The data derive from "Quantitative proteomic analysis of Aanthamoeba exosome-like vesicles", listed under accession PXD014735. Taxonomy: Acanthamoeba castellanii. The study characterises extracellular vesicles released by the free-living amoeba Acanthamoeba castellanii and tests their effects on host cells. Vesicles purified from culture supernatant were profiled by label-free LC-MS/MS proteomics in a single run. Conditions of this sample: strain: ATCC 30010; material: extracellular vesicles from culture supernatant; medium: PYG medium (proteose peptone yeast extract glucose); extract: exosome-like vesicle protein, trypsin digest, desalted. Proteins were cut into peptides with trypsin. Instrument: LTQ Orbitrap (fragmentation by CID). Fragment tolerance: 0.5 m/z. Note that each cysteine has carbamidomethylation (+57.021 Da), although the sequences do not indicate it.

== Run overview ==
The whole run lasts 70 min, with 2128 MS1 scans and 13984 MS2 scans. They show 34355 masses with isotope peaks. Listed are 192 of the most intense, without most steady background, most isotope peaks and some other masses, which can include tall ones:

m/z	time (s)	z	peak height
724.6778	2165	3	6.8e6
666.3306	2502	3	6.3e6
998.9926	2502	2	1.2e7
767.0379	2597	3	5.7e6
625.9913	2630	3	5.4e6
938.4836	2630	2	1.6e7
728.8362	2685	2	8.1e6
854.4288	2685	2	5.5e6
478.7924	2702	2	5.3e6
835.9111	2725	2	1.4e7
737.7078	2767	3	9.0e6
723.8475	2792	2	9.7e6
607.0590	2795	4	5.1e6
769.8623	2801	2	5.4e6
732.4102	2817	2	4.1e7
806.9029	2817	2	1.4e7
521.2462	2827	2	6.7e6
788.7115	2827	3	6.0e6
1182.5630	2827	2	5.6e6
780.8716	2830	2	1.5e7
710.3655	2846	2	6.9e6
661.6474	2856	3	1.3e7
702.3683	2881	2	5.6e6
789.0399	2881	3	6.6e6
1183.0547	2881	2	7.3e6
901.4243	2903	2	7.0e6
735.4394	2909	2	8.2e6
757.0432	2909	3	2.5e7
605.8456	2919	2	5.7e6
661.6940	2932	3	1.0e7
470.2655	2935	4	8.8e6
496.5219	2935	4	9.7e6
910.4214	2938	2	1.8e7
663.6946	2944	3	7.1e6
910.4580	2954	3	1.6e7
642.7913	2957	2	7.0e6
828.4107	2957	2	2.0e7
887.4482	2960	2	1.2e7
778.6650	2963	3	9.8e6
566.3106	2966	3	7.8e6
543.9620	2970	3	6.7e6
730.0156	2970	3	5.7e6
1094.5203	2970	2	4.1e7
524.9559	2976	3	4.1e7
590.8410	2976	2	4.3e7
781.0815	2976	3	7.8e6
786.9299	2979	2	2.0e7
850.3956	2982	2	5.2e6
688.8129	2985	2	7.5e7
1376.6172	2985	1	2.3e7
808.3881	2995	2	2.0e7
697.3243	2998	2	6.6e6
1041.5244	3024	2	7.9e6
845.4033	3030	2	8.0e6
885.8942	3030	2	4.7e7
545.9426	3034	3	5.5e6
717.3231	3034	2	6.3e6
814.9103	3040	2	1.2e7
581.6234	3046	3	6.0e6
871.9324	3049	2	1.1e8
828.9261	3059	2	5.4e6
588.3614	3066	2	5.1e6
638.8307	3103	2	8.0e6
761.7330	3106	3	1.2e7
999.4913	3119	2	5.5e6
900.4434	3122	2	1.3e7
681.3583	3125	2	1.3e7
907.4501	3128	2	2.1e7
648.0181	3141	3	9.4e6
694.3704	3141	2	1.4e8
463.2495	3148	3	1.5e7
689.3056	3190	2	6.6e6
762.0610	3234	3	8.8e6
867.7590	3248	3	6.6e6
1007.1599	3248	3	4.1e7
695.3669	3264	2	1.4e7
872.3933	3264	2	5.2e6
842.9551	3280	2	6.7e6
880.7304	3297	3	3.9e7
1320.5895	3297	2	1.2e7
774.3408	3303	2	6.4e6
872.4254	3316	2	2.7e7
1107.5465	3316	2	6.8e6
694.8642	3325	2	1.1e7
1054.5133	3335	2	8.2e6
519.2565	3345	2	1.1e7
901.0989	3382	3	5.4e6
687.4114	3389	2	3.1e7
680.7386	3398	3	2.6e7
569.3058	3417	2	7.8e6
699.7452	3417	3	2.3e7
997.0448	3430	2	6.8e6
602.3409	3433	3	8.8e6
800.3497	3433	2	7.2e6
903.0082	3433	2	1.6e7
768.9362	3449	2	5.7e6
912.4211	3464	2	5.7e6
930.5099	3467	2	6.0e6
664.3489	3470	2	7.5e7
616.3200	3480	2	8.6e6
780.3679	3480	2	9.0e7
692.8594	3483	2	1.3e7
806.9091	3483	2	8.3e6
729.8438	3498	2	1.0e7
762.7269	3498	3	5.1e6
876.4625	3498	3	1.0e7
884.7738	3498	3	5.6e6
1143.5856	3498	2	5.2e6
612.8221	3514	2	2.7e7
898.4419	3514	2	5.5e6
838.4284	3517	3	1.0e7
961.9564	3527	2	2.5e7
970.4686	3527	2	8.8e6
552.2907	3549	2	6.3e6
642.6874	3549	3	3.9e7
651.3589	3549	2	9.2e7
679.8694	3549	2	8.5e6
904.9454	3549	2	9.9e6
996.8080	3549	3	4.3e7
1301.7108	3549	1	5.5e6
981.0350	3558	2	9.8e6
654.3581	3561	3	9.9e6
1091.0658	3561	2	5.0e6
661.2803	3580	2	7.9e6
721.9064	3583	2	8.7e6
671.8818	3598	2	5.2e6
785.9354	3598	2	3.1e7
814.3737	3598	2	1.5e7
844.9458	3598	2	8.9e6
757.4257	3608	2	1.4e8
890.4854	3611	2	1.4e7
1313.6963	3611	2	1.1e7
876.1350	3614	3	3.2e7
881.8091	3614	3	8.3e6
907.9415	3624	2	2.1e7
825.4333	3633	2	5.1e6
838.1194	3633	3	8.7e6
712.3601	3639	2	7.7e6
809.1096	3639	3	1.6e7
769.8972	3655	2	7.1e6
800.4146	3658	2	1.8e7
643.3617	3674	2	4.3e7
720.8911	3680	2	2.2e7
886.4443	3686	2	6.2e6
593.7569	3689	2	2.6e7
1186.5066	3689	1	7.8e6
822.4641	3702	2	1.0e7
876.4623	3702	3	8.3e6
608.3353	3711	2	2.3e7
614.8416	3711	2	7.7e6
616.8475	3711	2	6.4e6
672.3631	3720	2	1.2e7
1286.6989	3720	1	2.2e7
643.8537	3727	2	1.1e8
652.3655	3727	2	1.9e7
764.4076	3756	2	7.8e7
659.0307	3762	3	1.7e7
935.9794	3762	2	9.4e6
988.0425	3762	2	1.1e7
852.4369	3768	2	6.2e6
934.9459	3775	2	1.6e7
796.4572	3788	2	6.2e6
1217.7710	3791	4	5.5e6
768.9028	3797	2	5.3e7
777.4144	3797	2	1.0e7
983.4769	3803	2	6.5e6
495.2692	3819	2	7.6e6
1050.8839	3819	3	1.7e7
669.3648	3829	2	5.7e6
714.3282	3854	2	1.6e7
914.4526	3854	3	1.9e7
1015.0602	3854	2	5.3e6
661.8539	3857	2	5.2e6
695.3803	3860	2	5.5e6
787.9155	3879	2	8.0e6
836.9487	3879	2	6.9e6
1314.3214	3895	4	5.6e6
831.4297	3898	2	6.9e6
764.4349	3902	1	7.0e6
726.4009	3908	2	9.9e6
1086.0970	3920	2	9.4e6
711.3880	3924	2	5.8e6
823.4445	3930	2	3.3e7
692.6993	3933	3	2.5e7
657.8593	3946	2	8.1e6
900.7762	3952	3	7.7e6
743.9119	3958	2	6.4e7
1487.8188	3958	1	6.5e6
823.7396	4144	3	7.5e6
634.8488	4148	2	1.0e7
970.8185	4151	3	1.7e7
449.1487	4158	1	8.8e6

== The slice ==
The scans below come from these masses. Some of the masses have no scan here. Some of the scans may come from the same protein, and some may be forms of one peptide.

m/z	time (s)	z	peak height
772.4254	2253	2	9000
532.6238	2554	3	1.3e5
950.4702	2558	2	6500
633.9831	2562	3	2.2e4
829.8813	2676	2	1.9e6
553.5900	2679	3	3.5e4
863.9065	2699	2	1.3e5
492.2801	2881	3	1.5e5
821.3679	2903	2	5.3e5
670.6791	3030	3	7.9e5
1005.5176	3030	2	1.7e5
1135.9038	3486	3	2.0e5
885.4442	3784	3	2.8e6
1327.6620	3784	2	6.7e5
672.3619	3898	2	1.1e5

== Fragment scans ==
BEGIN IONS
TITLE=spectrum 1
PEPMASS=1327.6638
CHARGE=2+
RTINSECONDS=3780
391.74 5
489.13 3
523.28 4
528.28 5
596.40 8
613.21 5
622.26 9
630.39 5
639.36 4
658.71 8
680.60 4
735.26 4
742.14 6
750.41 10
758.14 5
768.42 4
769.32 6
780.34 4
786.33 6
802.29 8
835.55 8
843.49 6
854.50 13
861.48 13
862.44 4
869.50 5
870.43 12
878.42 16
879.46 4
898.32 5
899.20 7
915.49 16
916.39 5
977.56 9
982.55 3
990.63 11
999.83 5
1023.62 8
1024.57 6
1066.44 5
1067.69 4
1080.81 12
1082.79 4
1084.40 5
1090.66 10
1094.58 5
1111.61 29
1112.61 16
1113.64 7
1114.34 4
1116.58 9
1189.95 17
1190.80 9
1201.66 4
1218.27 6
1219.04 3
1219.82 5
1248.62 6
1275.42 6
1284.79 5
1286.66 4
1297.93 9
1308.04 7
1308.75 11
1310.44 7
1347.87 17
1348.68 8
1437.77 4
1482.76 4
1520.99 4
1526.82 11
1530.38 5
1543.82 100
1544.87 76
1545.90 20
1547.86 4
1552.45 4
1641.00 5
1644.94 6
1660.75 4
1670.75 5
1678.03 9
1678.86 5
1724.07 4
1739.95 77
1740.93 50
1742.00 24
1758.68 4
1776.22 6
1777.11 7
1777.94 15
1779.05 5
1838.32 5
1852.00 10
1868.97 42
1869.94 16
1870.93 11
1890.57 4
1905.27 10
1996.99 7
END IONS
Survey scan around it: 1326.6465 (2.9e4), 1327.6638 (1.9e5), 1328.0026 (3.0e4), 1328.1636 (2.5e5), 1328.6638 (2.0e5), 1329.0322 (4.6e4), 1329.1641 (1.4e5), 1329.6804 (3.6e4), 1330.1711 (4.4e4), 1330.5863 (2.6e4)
Explained peaks: {"y4": 523.28, "y5": 622.26, "a5": 630.39, "y6": 750.41, "b6-H2O": 768.42, "b6-NH3": 769.32, "b6": 786.33, "y7-NH3 or y15-H2O++": 861.48, "y15++": 870.43, "y7": 878.42, "y7 isotope": 879.46, "b7": 915.49, "b7 isotope": 916.39, "y8": 977.56, "y18++": 1080.81, "y9": 1090.66, "b9-NH3": 1094.58, "b9": 1111.61, "b9 isotope": 1112.61, "y20++": 1189.95, "y10-NH3": 1201.66, "y11": 1347.87, "y11 isotope": 1348.68, "y13-NH3": 1526.82, "y13": 1543.82, "y13 isotope": 1544.87, "b13-NH3": 1547.86, "b14": 1678.03, "b14 isotope": 1678.86, "y15": 1739.95, "y15 isotope": 1740.93, "y16-NH3": 1852.00, "y16": 1868.97, "y16 isotope": 1869.94, "y17": 1996.99}
Best hit: YLFAYQEPVPVEQLVQQVCDTK (confidence 99%)

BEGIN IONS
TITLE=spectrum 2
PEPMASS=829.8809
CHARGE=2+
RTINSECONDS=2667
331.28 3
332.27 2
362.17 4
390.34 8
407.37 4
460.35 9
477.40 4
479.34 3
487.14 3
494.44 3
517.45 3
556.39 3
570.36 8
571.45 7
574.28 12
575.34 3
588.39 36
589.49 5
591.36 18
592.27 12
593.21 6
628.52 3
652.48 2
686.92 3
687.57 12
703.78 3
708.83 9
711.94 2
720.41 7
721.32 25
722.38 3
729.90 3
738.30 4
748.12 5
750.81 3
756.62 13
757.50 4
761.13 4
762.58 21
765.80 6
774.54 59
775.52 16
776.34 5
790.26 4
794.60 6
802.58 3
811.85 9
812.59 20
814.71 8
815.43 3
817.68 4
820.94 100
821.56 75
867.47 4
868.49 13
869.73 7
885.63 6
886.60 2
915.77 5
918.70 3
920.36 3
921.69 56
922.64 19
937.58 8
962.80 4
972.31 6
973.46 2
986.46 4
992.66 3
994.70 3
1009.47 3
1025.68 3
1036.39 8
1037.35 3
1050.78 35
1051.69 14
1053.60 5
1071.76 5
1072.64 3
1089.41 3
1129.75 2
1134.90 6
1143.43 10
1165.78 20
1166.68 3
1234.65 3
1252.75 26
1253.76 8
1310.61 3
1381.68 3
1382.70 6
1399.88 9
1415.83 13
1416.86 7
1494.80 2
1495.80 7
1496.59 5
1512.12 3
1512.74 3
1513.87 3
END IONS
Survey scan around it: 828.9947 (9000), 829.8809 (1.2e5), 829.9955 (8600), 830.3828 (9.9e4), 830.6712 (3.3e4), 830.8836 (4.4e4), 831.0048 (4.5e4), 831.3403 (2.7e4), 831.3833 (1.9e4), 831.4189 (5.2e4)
Explained peaks: {"y3": 331.28, "b3-NH3": 390.34, "b3": 407.37, "y4": 460.35, "b4-NH3": 477.40, "b4": 494.44, "y5": 588.39, "y5 isotope": 589.49, "b5-H2O": 591.36, "y6": 687.57, "y12++": 708.83, "b6-H2O": 720.41, "b6-NH3": 721.32, "b6-NH3 isotope": 722.38, "y7-H2O": 756.62, "y7": 774.54, "y7 isotope": 775.52, "parent-H2O++": 820.94, "b7-H2O": 867.47, "b7-NH3": 868.49, "y8": 921.69, "y8 isotope": 922.64, "y9": 1050.78, "y9 isotope": 1051.69, "b9-H2O": 1053.60, "y10": 1165.78, "y10 isotope": 1166.68, "y11-H2O": 1234.65, "y11": 1252.75, "y11 isotope": 1253.76, "b11-H2O": 1310.61, "b12-H2O": 1381.68, "b12-NH3": 1382.70, "y12": 1415.83, "y12 isotope": 1416.86, "b13-H2O": 1494.80, "b13-NH3": 1495.80, "b13": 1512.74}
Best hit: QDYSDEFSVQEALK (confidence 99%)

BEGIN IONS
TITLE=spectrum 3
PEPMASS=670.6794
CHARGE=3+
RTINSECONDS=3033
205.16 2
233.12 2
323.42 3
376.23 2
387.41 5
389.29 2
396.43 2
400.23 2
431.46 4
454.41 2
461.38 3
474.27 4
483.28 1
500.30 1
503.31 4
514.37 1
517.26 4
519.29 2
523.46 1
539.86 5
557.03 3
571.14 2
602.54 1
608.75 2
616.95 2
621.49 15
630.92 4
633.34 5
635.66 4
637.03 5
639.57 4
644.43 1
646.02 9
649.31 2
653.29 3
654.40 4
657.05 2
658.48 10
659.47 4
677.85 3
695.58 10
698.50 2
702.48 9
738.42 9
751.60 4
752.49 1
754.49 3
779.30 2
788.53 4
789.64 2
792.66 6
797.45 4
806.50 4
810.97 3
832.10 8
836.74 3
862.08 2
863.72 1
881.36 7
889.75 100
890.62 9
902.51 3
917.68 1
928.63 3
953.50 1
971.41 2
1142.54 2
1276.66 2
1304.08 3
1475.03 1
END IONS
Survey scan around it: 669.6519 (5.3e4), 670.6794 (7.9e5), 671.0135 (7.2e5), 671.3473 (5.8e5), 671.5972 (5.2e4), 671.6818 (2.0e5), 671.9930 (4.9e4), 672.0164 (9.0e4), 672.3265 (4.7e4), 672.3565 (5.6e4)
Explained peaks: {"a2": 205.16, "b2": 233.12, "y3": 387.41, "y4": 474.27, "y5": 621.49, "b12++": 630.92, "y11++": 646.02, "b13++": 695.58, "y12++ or b7-H2O": 702.48, "y14++": 788.53, "y15++": 832.10, "y16++": 889.75}
Best hit: TMDSTALSPDKLEFSVLR (confidence 99%)

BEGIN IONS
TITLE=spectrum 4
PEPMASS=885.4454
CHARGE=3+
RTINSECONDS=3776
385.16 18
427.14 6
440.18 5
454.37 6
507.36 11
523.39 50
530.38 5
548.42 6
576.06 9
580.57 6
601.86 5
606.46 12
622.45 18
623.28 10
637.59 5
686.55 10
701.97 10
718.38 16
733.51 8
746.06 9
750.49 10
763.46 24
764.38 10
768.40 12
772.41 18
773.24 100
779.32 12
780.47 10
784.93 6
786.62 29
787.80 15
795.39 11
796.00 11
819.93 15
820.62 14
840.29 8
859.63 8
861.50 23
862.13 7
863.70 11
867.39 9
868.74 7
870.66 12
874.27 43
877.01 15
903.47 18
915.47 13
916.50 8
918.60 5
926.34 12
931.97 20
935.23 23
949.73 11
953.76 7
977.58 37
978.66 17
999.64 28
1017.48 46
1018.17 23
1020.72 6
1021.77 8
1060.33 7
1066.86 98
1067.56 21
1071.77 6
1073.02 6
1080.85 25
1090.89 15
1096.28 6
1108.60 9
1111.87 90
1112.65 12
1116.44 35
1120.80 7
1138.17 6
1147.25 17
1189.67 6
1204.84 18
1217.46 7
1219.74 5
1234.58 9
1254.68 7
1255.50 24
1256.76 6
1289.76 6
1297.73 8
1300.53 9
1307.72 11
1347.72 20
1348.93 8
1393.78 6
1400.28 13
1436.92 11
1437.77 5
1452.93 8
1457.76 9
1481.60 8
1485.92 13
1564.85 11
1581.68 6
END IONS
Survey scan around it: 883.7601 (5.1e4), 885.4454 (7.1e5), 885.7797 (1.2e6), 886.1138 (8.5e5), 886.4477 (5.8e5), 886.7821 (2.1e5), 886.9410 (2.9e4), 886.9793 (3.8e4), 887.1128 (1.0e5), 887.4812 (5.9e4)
Same neutral mass as scan 1, at another charge and at about the same time. Shared peaks include that scan's y5, y6, y8, y9, y11, y15++, y18++ and y20++.
Explained peaks: {"y4": 523.39, "y5": 622.45, "y6-NH3": 733.51, "y6": 750.49, "y13++": 772.41, "b6": 786.62, "b6 isotope": 787.80, "y7-NH3 or y15-H2O++": 861.50, "y15++": 870.66, "b7": 915.47, "b7 isotope": 916.50, "y16++": 935.23, "y8": 977.58, "y8 isotope": 978.66, "b17++": 1017.48, "b18++": 1066.86, "y18-H2O++": 1071.77, "y18++": 1080.85, "y9": 1090.89, "b9": 1111.87, "y19++": 1116.44, "y20++": 1189.67, "b21++": 1254.68, "b11-H2O": 1289.76, "b11": 1307.72, "y11": 1347.72, "b12": 1436.92, "b12 isotope": 1437.77, "b13": 1564.85}
Best hit: YLFAYQEPVPVEQLVQQVCDTK (confidence 99%)

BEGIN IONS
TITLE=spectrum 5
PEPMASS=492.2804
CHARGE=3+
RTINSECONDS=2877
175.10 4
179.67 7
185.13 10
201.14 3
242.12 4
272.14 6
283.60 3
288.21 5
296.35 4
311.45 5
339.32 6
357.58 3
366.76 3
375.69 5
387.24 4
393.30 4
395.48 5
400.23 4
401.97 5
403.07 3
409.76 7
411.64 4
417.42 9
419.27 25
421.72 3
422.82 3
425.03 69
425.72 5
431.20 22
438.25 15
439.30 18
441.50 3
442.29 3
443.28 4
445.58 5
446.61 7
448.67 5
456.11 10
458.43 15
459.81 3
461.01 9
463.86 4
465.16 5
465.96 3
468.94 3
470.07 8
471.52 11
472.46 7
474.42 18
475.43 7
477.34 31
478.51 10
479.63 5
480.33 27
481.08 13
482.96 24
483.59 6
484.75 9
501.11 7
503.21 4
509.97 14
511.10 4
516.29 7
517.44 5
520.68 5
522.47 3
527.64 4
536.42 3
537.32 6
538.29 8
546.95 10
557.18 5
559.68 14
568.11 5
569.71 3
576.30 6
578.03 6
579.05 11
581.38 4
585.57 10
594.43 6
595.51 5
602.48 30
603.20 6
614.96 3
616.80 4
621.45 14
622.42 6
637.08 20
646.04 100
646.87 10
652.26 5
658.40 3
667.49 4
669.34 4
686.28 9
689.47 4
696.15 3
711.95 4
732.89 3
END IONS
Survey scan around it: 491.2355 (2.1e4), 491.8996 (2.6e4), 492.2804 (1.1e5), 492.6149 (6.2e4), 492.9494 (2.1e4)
Against scan 3, the neutral mass is about 535.20 Da lighter. Recurring here: scan 3's y3, y4, y5 and y11++.
Explained peaks: {"y1": 175.10, "b2": 185.13, "b3": 272.14, "y2": 288.21, "y3": 387.24, "y11+++": 431.20, "y4": 474.42, "y4 isotope": 475.43, "b11-H2O++": 585.57, "y10++": 602.48, "y5": 621.45, "y5 isotope": 622.42, "y11++": 646.04}
Best hit: ALSPDKLEFSVLR (confidence 99%)

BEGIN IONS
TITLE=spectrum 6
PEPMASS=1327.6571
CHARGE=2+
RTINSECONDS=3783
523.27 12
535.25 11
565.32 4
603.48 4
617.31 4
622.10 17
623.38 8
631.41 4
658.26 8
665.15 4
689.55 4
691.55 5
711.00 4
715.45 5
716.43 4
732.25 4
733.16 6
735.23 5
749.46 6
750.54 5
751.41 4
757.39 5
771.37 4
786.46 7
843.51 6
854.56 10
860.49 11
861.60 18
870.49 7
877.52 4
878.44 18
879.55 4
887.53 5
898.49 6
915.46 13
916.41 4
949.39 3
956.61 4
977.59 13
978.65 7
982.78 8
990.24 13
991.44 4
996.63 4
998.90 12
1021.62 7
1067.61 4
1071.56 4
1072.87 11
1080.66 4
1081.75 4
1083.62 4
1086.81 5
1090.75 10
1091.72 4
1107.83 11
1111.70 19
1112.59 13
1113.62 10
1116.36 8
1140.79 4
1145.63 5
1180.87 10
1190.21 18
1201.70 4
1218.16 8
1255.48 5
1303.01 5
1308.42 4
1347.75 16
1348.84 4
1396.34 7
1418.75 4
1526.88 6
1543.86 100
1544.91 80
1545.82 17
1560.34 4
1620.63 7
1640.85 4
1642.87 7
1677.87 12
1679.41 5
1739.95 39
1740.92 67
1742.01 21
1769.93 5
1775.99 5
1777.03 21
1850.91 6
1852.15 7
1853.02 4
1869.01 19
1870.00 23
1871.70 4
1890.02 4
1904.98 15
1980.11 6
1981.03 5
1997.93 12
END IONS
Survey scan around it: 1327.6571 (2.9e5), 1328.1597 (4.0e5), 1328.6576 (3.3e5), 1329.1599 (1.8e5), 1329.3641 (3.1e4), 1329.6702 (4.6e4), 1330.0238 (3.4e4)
The same precursor as scan 1 and at about the same time. Recurring here: scan 1's y8, y9, y11, y13, y15, y15++, y16 and y18++.
Explained peaks: {"y4": 523.27, "b5": 658.26, "b6": 786.46, "y7-H2O": 860.49, "y15-H2O++": 861.60, "y15++": 870.49, "y7": 878.44, "y7 isotope": 879.55, "a7": 887.53, "b7-NH3": 898.49, "b7": 915.46, "b7 isotope": 916.41, "y8": 977.59, "y8 isotope": 978.65, "y17-H2O++": 990.24, "y18++": 1080.66, "a9": 1083.62, "y9": 1090.75, "y9 isotope": 1091.72, "b9": 1111.70, "b9 isotope": 1112.59, "y20-H2O++": 1180.87, "y10-NH3": 1201.70, "y11": 1347.75, "y11 isotope": 1348.84, "b12-H2O": 1418.75, "y13-NH3": 1526.88, "y13": 1543.86, "y13 isotope": 1544.91, "y14": 1642.87, "b14": 1677.87, "y15": 1739.95, "b15": 1777.03, "y16-H2O": 1850.91, "y16": 1869.01, "y16 isotope": 1870.00, "b16": 1904.98, "y17-NH3": 1980.11, "y17-NH3 isotope": 1981.03}
Best hit: YLFAYQEPVPVEQLVQQVCDTK (confidence 99%)

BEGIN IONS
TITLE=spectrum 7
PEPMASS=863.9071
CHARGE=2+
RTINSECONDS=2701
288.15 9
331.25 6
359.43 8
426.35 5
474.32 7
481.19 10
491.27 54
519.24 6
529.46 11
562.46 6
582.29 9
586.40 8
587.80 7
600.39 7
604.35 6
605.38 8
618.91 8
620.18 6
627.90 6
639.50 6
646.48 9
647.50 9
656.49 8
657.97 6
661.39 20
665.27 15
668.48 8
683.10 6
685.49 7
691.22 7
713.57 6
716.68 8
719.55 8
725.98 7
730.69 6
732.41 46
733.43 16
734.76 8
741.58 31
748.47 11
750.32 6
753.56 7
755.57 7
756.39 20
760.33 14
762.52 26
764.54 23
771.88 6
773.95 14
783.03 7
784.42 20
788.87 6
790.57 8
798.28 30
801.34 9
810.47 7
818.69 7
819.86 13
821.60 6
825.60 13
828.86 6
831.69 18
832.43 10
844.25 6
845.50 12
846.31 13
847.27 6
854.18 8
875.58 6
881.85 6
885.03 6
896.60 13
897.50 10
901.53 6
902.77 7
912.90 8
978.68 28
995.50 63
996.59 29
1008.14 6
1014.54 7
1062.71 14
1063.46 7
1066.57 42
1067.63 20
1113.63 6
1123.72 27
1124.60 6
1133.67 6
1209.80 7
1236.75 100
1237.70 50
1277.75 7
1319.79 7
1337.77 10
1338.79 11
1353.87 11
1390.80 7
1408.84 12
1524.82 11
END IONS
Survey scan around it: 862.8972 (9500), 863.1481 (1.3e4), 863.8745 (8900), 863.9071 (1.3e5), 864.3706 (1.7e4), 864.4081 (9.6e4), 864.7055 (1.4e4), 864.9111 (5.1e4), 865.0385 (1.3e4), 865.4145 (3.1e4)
Explained peaks: {"y5-NH3": 474.32, "b4": 481.19, "y5": 491.27, "y6-H2O": 586.40, "y6": 604.35, "b12++": 618.91, "b6-H2O": 647.50, "y7": 661.39, "b6": 665.27, "y8": 732.41, "y8 isotope": 733.43, "b15++": 762.52, "b7": 825.60, "y9": 831.69, "b8": 896.60, "b9": 995.50, "b9 isotope": 996.59, "y11": 1062.71, "b10": 1066.57, "b10 isotope": 1067.63, "b11": 1123.72, "b11 isotope": 1124.60, "y12": 1133.67, "b12": 1236.75, "b12 isotope": 1237.70, "b13-H2O": 1319.79, "b13": 1337.77, "b14-H2O": 1390.80, "b14": 1408.84}
Best hit: IDDHIACAVAGITADAN (confidence 99%)

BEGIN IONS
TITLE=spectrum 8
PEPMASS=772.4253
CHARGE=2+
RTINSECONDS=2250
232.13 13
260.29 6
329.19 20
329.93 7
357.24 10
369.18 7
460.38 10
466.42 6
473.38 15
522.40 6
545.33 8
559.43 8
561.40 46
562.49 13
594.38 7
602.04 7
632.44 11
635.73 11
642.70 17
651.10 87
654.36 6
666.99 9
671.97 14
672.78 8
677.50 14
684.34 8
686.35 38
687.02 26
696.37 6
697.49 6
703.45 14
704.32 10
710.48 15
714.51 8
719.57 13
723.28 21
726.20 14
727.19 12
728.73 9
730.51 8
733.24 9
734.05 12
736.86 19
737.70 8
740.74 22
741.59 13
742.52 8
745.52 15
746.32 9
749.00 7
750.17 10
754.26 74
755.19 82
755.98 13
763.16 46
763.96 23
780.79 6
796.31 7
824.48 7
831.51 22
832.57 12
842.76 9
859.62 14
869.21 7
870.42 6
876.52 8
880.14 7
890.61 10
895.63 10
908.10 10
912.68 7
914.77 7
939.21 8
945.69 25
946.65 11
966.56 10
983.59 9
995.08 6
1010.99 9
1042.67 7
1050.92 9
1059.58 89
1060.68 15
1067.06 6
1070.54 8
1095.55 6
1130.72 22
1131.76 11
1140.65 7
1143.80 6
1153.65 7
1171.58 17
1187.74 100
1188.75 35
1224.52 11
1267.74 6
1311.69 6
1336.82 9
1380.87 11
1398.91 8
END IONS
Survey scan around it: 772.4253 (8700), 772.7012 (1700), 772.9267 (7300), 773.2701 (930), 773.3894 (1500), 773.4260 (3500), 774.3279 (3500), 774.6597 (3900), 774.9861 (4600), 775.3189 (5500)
Explained peaks: {"y2": 260.29, "a4": 329.19, "b4": 357.24, "y4": 460.38, "y9++": 473.38, "y5": 561.40, "y5 isotope": 562.49, "y12++": 594.38, "y6": 632.44, "y13++": 651.10, "y14++": 686.35, "b8-NH3": 696.37, "y7": 703.45, "parent-H2O++": 763.16, "b9-NH3": 824.48, "y8": 831.51, "y8 isotope": 832.57, "y9": 945.69, "y9 isotope": 946.65, "b11-NH3": 966.56, "b11": 983.59, "y10-NH3": 1042.67, "y10": 1059.58, "y10 isotope": 1060.68, "y11": 1130.72, "y11 isotope": 1131.76, "b13-H2O": 1153.65, "b13": 1171.58, "y12": 1187.74, "y12 isotope": 1188.75, "b14-NH3": 1267.74}
Best hit: ATAIGANNQAATSLLK (confidence 99%)

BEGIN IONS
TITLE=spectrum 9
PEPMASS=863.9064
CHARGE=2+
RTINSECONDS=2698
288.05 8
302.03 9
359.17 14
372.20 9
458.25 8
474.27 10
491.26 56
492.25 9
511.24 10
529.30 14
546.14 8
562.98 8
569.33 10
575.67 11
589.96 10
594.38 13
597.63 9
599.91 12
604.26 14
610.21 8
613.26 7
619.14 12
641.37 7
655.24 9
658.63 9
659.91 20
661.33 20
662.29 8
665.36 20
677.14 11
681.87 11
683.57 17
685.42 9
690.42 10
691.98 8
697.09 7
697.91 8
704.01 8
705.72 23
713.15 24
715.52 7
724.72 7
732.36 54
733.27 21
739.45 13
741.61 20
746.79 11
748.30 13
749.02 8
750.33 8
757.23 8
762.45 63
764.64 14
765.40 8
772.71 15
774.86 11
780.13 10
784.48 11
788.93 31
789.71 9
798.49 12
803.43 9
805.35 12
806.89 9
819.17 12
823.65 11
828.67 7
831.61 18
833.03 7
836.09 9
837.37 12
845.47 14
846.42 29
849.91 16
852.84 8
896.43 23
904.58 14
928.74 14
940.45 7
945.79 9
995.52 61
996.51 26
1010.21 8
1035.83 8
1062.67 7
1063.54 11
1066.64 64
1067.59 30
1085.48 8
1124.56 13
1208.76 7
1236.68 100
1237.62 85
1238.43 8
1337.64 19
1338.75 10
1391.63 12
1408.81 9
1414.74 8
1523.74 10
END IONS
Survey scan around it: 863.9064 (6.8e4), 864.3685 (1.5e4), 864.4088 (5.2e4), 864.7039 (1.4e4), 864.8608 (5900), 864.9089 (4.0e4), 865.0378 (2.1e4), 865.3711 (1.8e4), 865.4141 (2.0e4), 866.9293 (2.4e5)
Same precursor as scan 7 and at about the same time. Shared peaks include scan 7's b14, b15++, y5, y6, y7, y8, y9 and y11.
Explained peaks: {"y4-H2O": 372.20, "y5-NH3": 474.27, "y5": 491.26, "y5 isotope": 492.25, "b5": 594.38, "y6": 604.26, "y7": 661.33, "y7 isotope": 662.29, "b6": 665.36, "y8": 732.36, "y8 isotope": 733.27, "b15++": 762.45, "b16-H2O++": 788.93, "y9": 831.61, "b8": 896.43, "b9": 995.52, "b9 isotope": 996.51, "y11": 1062.67, "b10": 1066.64, "b10 isotope": 1067.59, "a12": 1208.76, "b12": 1236.68, "b12 isotope": 1237.62, "b13": 1337.64, "b13 isotope": 1338.75, "b14": 1408.81, "b15": 1523.74}
Best hit: IDDHIACAVAGITADAN (confidence 99%)

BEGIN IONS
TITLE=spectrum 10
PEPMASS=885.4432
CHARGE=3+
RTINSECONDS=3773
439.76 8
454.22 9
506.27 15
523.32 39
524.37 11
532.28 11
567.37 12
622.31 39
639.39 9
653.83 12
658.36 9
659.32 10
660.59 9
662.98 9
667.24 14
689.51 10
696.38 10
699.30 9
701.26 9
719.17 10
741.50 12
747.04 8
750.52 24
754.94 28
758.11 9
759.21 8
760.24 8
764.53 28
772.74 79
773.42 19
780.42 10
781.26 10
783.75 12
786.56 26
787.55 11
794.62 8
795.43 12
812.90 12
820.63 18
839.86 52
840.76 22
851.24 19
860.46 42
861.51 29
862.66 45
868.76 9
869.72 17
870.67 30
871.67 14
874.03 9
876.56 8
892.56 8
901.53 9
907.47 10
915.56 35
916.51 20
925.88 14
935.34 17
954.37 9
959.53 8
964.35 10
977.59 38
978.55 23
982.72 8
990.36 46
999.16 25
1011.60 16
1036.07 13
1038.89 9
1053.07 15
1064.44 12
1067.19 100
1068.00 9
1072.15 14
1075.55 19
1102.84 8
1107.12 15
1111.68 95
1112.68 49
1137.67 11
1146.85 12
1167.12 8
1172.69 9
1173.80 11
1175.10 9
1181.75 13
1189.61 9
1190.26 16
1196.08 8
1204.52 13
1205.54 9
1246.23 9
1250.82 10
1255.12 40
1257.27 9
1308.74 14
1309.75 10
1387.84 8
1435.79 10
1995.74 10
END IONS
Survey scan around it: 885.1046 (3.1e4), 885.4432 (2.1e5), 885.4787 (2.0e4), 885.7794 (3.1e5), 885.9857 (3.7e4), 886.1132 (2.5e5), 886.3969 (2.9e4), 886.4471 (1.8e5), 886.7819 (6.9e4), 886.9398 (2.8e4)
Same neutral mass as scan 1, at another charge and at about the same time. The peaks in common include that scan's b7, b9, y4, y5, y6, y8, y15++ and y20++.
Explained peaks: {"y4-NH3": 506.27, "y4": 523.32, "y4 isotope": 524.37, "y5": 622.31, "b5": 658.36, "b12++": 719.17, "y6": 750.52, "y13++": 772.74, "b6": 786.56, "b6 isotope": 787.55, "b14++": 839.86, "y15++": 870.67, "b7": 915.56, "b7 isotope": 916.51, "y16++": 935.34, "y8-H2O": 959.53, "y8": 977.59, "y8 isotope": 978.55, "y17-H2O++": 990.36, "y17++": 999.16, "b9": 1111.68, "b9 isotope": 1112.68, "b19-H2O++": 1137.67, "b19++": 1146.85, "y20++": 1189.61, "b20++": 1204.52}
Best hit: YLFAYQEPVPVEQLVQQVCDTK (confidence 99%)

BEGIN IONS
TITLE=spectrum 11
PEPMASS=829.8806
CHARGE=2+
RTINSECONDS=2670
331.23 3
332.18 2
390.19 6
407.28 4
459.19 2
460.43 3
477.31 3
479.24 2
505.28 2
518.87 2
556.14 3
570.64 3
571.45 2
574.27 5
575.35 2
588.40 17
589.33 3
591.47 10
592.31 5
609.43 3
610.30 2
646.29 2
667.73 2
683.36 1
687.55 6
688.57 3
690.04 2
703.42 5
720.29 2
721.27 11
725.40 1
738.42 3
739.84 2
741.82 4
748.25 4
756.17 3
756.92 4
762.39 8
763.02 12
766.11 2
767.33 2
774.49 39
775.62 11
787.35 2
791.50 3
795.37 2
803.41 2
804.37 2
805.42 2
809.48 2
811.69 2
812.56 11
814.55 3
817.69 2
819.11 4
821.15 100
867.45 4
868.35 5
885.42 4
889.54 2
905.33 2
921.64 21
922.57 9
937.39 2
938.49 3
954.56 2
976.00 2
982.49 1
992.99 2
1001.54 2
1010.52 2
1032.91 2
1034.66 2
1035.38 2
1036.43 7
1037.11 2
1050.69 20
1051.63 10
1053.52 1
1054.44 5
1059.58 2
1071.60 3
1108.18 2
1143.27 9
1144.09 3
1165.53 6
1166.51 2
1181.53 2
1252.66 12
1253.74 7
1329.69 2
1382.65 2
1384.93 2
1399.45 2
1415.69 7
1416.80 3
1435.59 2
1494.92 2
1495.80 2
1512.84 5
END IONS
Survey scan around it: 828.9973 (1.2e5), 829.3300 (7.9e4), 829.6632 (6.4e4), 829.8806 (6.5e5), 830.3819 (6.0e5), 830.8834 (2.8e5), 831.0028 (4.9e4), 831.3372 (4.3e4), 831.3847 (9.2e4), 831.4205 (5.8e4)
Same precursor as scan 2 and at about the same time. Recurring here: that scan's y5, y6, y7, y8, y9, y10, y11 and y12.
Explained peaks: {"y3": 331.23, "b3-NH3": 390.19, "b3": 407.28, "y4": 460.43, "b4-NH3": 477.31, "y5": 588.40, "y5 isotope": 589.33, "b5-H2O": 591.47, "b5": 609.43, "y6": 687.55, "y6 isotope": 688.57, "b6-H2O": 720.29, "b6-NH3": 721.27, "b6": 738.42, "y7": 774.49, "y7 isotope": 775.62, "parent-H2O++": 821.15, "b7-H2O": 867.45, "b7-NH3": 868.35, "b7": 885.42, "y8": 921.64, "y8 isotope": 922.57, "y9": 1050.69, "y9 isotope": 1051.63, "b9-NH3": 1054.44, "b9": 1071.60, "y10": 1165.53, "y10 isotope": 1166.51, "y11": 1252.66, "y11 isotope": 1253.74, "y12": 1415.69, "y12 isotope": 1416.80, "b13-NH3": 1495.80}
Best hit: QDYSDEFSVQEALK (confidence 99%)

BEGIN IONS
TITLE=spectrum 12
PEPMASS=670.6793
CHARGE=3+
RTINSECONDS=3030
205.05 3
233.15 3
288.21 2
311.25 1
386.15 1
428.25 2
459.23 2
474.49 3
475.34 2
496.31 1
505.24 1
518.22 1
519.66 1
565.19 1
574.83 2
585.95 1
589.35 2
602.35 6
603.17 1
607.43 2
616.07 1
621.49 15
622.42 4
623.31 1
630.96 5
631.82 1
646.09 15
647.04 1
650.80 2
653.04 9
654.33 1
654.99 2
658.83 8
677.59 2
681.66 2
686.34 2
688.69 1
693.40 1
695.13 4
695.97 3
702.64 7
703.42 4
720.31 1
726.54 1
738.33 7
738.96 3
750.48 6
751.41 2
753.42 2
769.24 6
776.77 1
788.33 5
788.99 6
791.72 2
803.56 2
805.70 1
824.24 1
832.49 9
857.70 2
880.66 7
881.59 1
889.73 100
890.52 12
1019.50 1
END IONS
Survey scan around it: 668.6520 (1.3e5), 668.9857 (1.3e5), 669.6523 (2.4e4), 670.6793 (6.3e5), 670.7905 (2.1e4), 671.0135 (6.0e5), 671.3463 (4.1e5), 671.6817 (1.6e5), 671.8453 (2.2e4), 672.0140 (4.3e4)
Same precursor as scan 3 and at about the same time. Shared peaks include that scan's b2, b12++, y4, y5, y11++ and y16++.
Explained peaks: {"a2": 205.05, "b2": 233.15, "y4": 474.49, "y10++": 602.35, "b6": 607.43, "y5": 621.49, "y5 isotope": 622.42, "b12++": 630.96, "y11++": 646.09, "y12++": 702.64, "y13++": 738.33, "y6": 750.48, "y6 isotope": 751.41, "b14++": 769.24, "y16-H2O++": 880.66, "y16++": 889.73}
Best hit: TMDSTALSPDKLEFSVLR (confidence 99%)

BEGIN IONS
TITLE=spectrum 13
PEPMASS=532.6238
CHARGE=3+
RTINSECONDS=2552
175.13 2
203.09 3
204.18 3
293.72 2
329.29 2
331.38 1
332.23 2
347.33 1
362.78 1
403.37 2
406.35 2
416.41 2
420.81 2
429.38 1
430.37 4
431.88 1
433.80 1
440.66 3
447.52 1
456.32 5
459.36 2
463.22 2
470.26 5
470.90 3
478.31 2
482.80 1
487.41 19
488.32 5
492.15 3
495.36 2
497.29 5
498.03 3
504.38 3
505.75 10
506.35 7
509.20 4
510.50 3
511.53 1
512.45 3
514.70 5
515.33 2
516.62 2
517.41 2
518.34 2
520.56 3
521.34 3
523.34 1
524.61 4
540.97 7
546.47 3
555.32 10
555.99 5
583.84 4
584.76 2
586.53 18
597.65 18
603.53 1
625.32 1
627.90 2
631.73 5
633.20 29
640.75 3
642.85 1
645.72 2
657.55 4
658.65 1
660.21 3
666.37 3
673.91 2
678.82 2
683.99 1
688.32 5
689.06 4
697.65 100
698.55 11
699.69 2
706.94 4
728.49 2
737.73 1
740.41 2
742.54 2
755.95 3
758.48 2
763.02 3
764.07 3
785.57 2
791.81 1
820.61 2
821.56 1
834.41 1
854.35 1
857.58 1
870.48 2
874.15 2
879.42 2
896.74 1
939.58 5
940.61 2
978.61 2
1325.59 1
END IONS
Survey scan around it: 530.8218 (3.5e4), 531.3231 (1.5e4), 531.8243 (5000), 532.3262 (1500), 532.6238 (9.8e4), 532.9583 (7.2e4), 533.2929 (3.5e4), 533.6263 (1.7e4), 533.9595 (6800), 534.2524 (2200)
Explained peaks: {"b2": 203.09, "b3": 332.23, "b4": 403.37, "b8++": 406.35, "y4": 430.37, "y5": 487.41, "b11++": 505.75, "y12++": 540.97, "b12++": 555.32, "b13++": 583.84, "y6": 586.53, "y13++": 597.65, "y14++": 633.20, "y7": 657.55, "y7 isotope": 658.65, "y15++": 697.65, "y16++": 763.02, "y9": 785.57, "b10": 939.58, "b10 isotope": 940.61}
Best hit: AMEAISHAGAAVGILGK (confidence 99%)

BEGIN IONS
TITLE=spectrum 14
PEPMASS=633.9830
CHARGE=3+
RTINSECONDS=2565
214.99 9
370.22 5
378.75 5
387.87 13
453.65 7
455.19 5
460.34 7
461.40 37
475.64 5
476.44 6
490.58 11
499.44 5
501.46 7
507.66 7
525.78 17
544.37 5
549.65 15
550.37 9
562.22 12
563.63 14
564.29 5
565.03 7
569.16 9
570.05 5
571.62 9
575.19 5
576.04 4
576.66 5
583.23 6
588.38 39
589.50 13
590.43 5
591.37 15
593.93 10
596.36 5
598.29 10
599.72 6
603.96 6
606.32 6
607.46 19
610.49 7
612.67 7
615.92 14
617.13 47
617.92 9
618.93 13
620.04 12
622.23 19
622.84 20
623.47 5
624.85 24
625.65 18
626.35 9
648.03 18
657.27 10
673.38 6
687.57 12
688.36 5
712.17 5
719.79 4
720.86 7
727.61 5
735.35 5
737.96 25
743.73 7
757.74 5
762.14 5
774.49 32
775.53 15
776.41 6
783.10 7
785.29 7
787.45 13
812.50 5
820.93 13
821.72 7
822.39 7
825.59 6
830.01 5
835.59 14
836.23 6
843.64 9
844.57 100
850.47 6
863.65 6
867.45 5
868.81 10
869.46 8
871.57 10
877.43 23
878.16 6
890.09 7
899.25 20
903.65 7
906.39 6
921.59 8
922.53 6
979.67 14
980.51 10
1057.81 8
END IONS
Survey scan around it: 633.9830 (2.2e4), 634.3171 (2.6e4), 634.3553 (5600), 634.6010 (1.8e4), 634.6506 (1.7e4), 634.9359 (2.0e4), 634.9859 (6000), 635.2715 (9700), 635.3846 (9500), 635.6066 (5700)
Relative to scan 2, this peptide measures about 241.18 Da heavier. The peaks in common include scan 2's y4, y5, y6, y7 and y8. Shifted by that mass: that scan's b4 to 735.35 (b6 here).
Explained peaks: {"b3": 370.22, "y7++": 387.87, "y4": 460.34, "y8++": 461.40, "b8++": 490.58, "y9++": 525.78, "y5": 588.38, "y5 isotope": 589.50, "b10++": 607.46, "b11++": 657.27, "y6": 687.57, "b6": 735.35, "y7": 774.49, "y7 isotope": 775.53, "b14++ or y14-H2O++": 820.93, "y14++": 830.01, "b7": 850.47, "b15++": 877.43, "y8": 921.59, "y8 isotope": 922.53, "b8": 979.67, "b8 isotope": 980.51}
Best hit: LKQDYSDEFSVQEALK (confidence 99%)

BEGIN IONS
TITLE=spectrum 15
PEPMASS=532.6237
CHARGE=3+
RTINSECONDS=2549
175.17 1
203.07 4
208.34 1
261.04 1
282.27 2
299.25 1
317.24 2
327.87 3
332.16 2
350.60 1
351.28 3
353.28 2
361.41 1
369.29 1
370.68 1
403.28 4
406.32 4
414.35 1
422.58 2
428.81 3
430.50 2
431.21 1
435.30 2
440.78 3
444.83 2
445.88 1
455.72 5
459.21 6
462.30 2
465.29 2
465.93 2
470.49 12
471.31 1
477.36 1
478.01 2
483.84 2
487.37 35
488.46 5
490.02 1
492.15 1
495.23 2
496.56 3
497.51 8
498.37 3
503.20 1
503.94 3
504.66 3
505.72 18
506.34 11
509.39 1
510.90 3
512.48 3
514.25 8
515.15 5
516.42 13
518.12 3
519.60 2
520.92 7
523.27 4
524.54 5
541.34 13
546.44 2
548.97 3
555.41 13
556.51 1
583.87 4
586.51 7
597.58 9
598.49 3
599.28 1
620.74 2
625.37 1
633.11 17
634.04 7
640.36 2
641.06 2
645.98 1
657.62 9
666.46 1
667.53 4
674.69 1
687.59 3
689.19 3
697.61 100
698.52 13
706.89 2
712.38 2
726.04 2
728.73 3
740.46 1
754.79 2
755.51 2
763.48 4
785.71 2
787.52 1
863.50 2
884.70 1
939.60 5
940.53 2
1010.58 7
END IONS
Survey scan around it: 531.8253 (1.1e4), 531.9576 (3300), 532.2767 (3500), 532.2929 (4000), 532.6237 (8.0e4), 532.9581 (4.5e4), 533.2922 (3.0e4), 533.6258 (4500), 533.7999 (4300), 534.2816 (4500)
Same precursor as scan 13 and at about the same time. Recurring here: scan 13's y4, y5, y6, y7, y9, y13++, y14++ and y15++.
Explained peaks: {"b2": 203.07, "b4": 403.28, "b8++": 406.32, "y4": 430.50, "b10++ or y5-NH3": 470.49, "y5": 487.37, "y5 isotope": 488.46, "y11++": 497.51, "b11++": 505.72, "b5": 516.42, "b12++": 555.41, "b13++": 583.87, "y6": 586.51, "y13++": 597.58, "y14++": 633.11, "y7": 657.62, "y15++": 697.61, "y9": 785.71, "b10": 939.60, "b10 isotope": 940.53, "b11": 1010.58}
Best hit: AMEAISHAGAAVGILGK (confidence 99%)

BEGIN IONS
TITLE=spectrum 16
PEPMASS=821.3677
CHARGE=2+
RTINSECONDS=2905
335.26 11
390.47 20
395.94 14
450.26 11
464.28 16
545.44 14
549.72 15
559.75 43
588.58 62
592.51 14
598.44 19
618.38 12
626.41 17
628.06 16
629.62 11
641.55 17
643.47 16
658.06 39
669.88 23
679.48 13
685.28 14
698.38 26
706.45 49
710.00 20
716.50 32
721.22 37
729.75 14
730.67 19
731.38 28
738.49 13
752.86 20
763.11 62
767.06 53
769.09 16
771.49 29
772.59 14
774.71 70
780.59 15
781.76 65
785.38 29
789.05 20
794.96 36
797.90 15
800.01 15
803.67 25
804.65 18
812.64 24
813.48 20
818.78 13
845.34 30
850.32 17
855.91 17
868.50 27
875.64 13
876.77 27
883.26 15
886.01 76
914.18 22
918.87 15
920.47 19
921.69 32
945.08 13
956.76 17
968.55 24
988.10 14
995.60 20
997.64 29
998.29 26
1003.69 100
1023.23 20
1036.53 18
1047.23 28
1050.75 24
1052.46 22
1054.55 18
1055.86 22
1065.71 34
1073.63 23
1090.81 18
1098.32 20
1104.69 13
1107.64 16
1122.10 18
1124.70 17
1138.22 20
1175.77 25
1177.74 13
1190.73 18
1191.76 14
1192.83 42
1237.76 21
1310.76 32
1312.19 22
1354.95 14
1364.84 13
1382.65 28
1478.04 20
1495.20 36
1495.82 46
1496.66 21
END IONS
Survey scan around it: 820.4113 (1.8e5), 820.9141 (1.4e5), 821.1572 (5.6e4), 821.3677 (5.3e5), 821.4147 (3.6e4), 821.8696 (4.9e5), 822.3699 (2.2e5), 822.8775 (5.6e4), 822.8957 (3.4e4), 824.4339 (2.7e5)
Relative to scan 11, this peptide measures about 17.03 Da lighter. Shared peaks include scan 11's y5, y7, y8 and y9. Moved by the same mass: scan 11's b3 to 390.47, b5 to 592.51, b6 to 721.22, b7 to 868.50, b9 to 1054.55.
Explained peaks: {"b3": 390.47, "y5": 588.58, "b5": 592.51, "b6": 721.22, "y7": 774.71, "parent-H2O++": 812.64, "b7": 868.50, "y8": 921.69, "b9-H2O": 1036.53, "y9": 1050.75, "b9": 1054.55, "b12": 1382.65, "b13": 1495.82, "b13 isotope": 1496.66}
Best hit: [Gln->pyro-Glu]-QDYSDEFSVQEALK (confidence 90%)

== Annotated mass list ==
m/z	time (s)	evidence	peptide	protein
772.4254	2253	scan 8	ATAIGANNQAATSLLK	Proteasome subunit alpha type (L8HH61)
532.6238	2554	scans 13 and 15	AMEAISHAGAAVGILGK	Proteasome subunit alpha type (L8HH61)
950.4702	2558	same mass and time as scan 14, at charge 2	LKQDYSDEFSVQEALK	Proteasome subunit alpha type (L8HH61)
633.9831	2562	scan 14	LKQDYSDEFSVQEALK	Proteasome subunit alpha type (L8HH61)
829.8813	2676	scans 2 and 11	QDYSDEFSVQEALK	Proteasome subunit alpha type (L8HH61)
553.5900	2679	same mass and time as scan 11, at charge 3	QDYSDEFSVQEALK	Proteasome subunit alpha type (L8HH61)
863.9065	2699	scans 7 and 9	IDDHIACAVAGITADAN	Proteasome subunit alpha type (L8HH61)
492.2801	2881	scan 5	ALSPDKLEFSVLR	Proteasome subunit alpha type (L8HH61)
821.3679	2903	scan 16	[Gln->pyro-Glu]-QDYSDEFSVQEALK	Proteasome subunit alpha type (L8HH61)
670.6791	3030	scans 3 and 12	TMDSTALSPDKLEFSVLR	Proteasome subunit alpha type (L8HH61)
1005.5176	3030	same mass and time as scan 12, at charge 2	TMDSTALSPDKLEFSVLR	Proteasome subunit alpha type (L8HH61)
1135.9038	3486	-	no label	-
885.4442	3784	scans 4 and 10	YLFAYQEPVPVEQLVQQVCDTK	Proteasome subunit alpha type (L8HH61)
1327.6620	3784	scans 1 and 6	YLFAYQEPVPVEQLVQQVCDTK	Proteasome subunit alpha type (L8HH61)
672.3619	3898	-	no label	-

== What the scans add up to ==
- Scans 1, 2, 3, 4, 5, 6, 7, 8, 9, 10, 11, 12, 13, 14, 15 and 16: 8 peptides of Proteasome subunit alpha type (ACA1_170940, L8HH61). These scans cover residues 24-40, 68-84, 97-118, 161-190 and 199-216 of its 251 residues.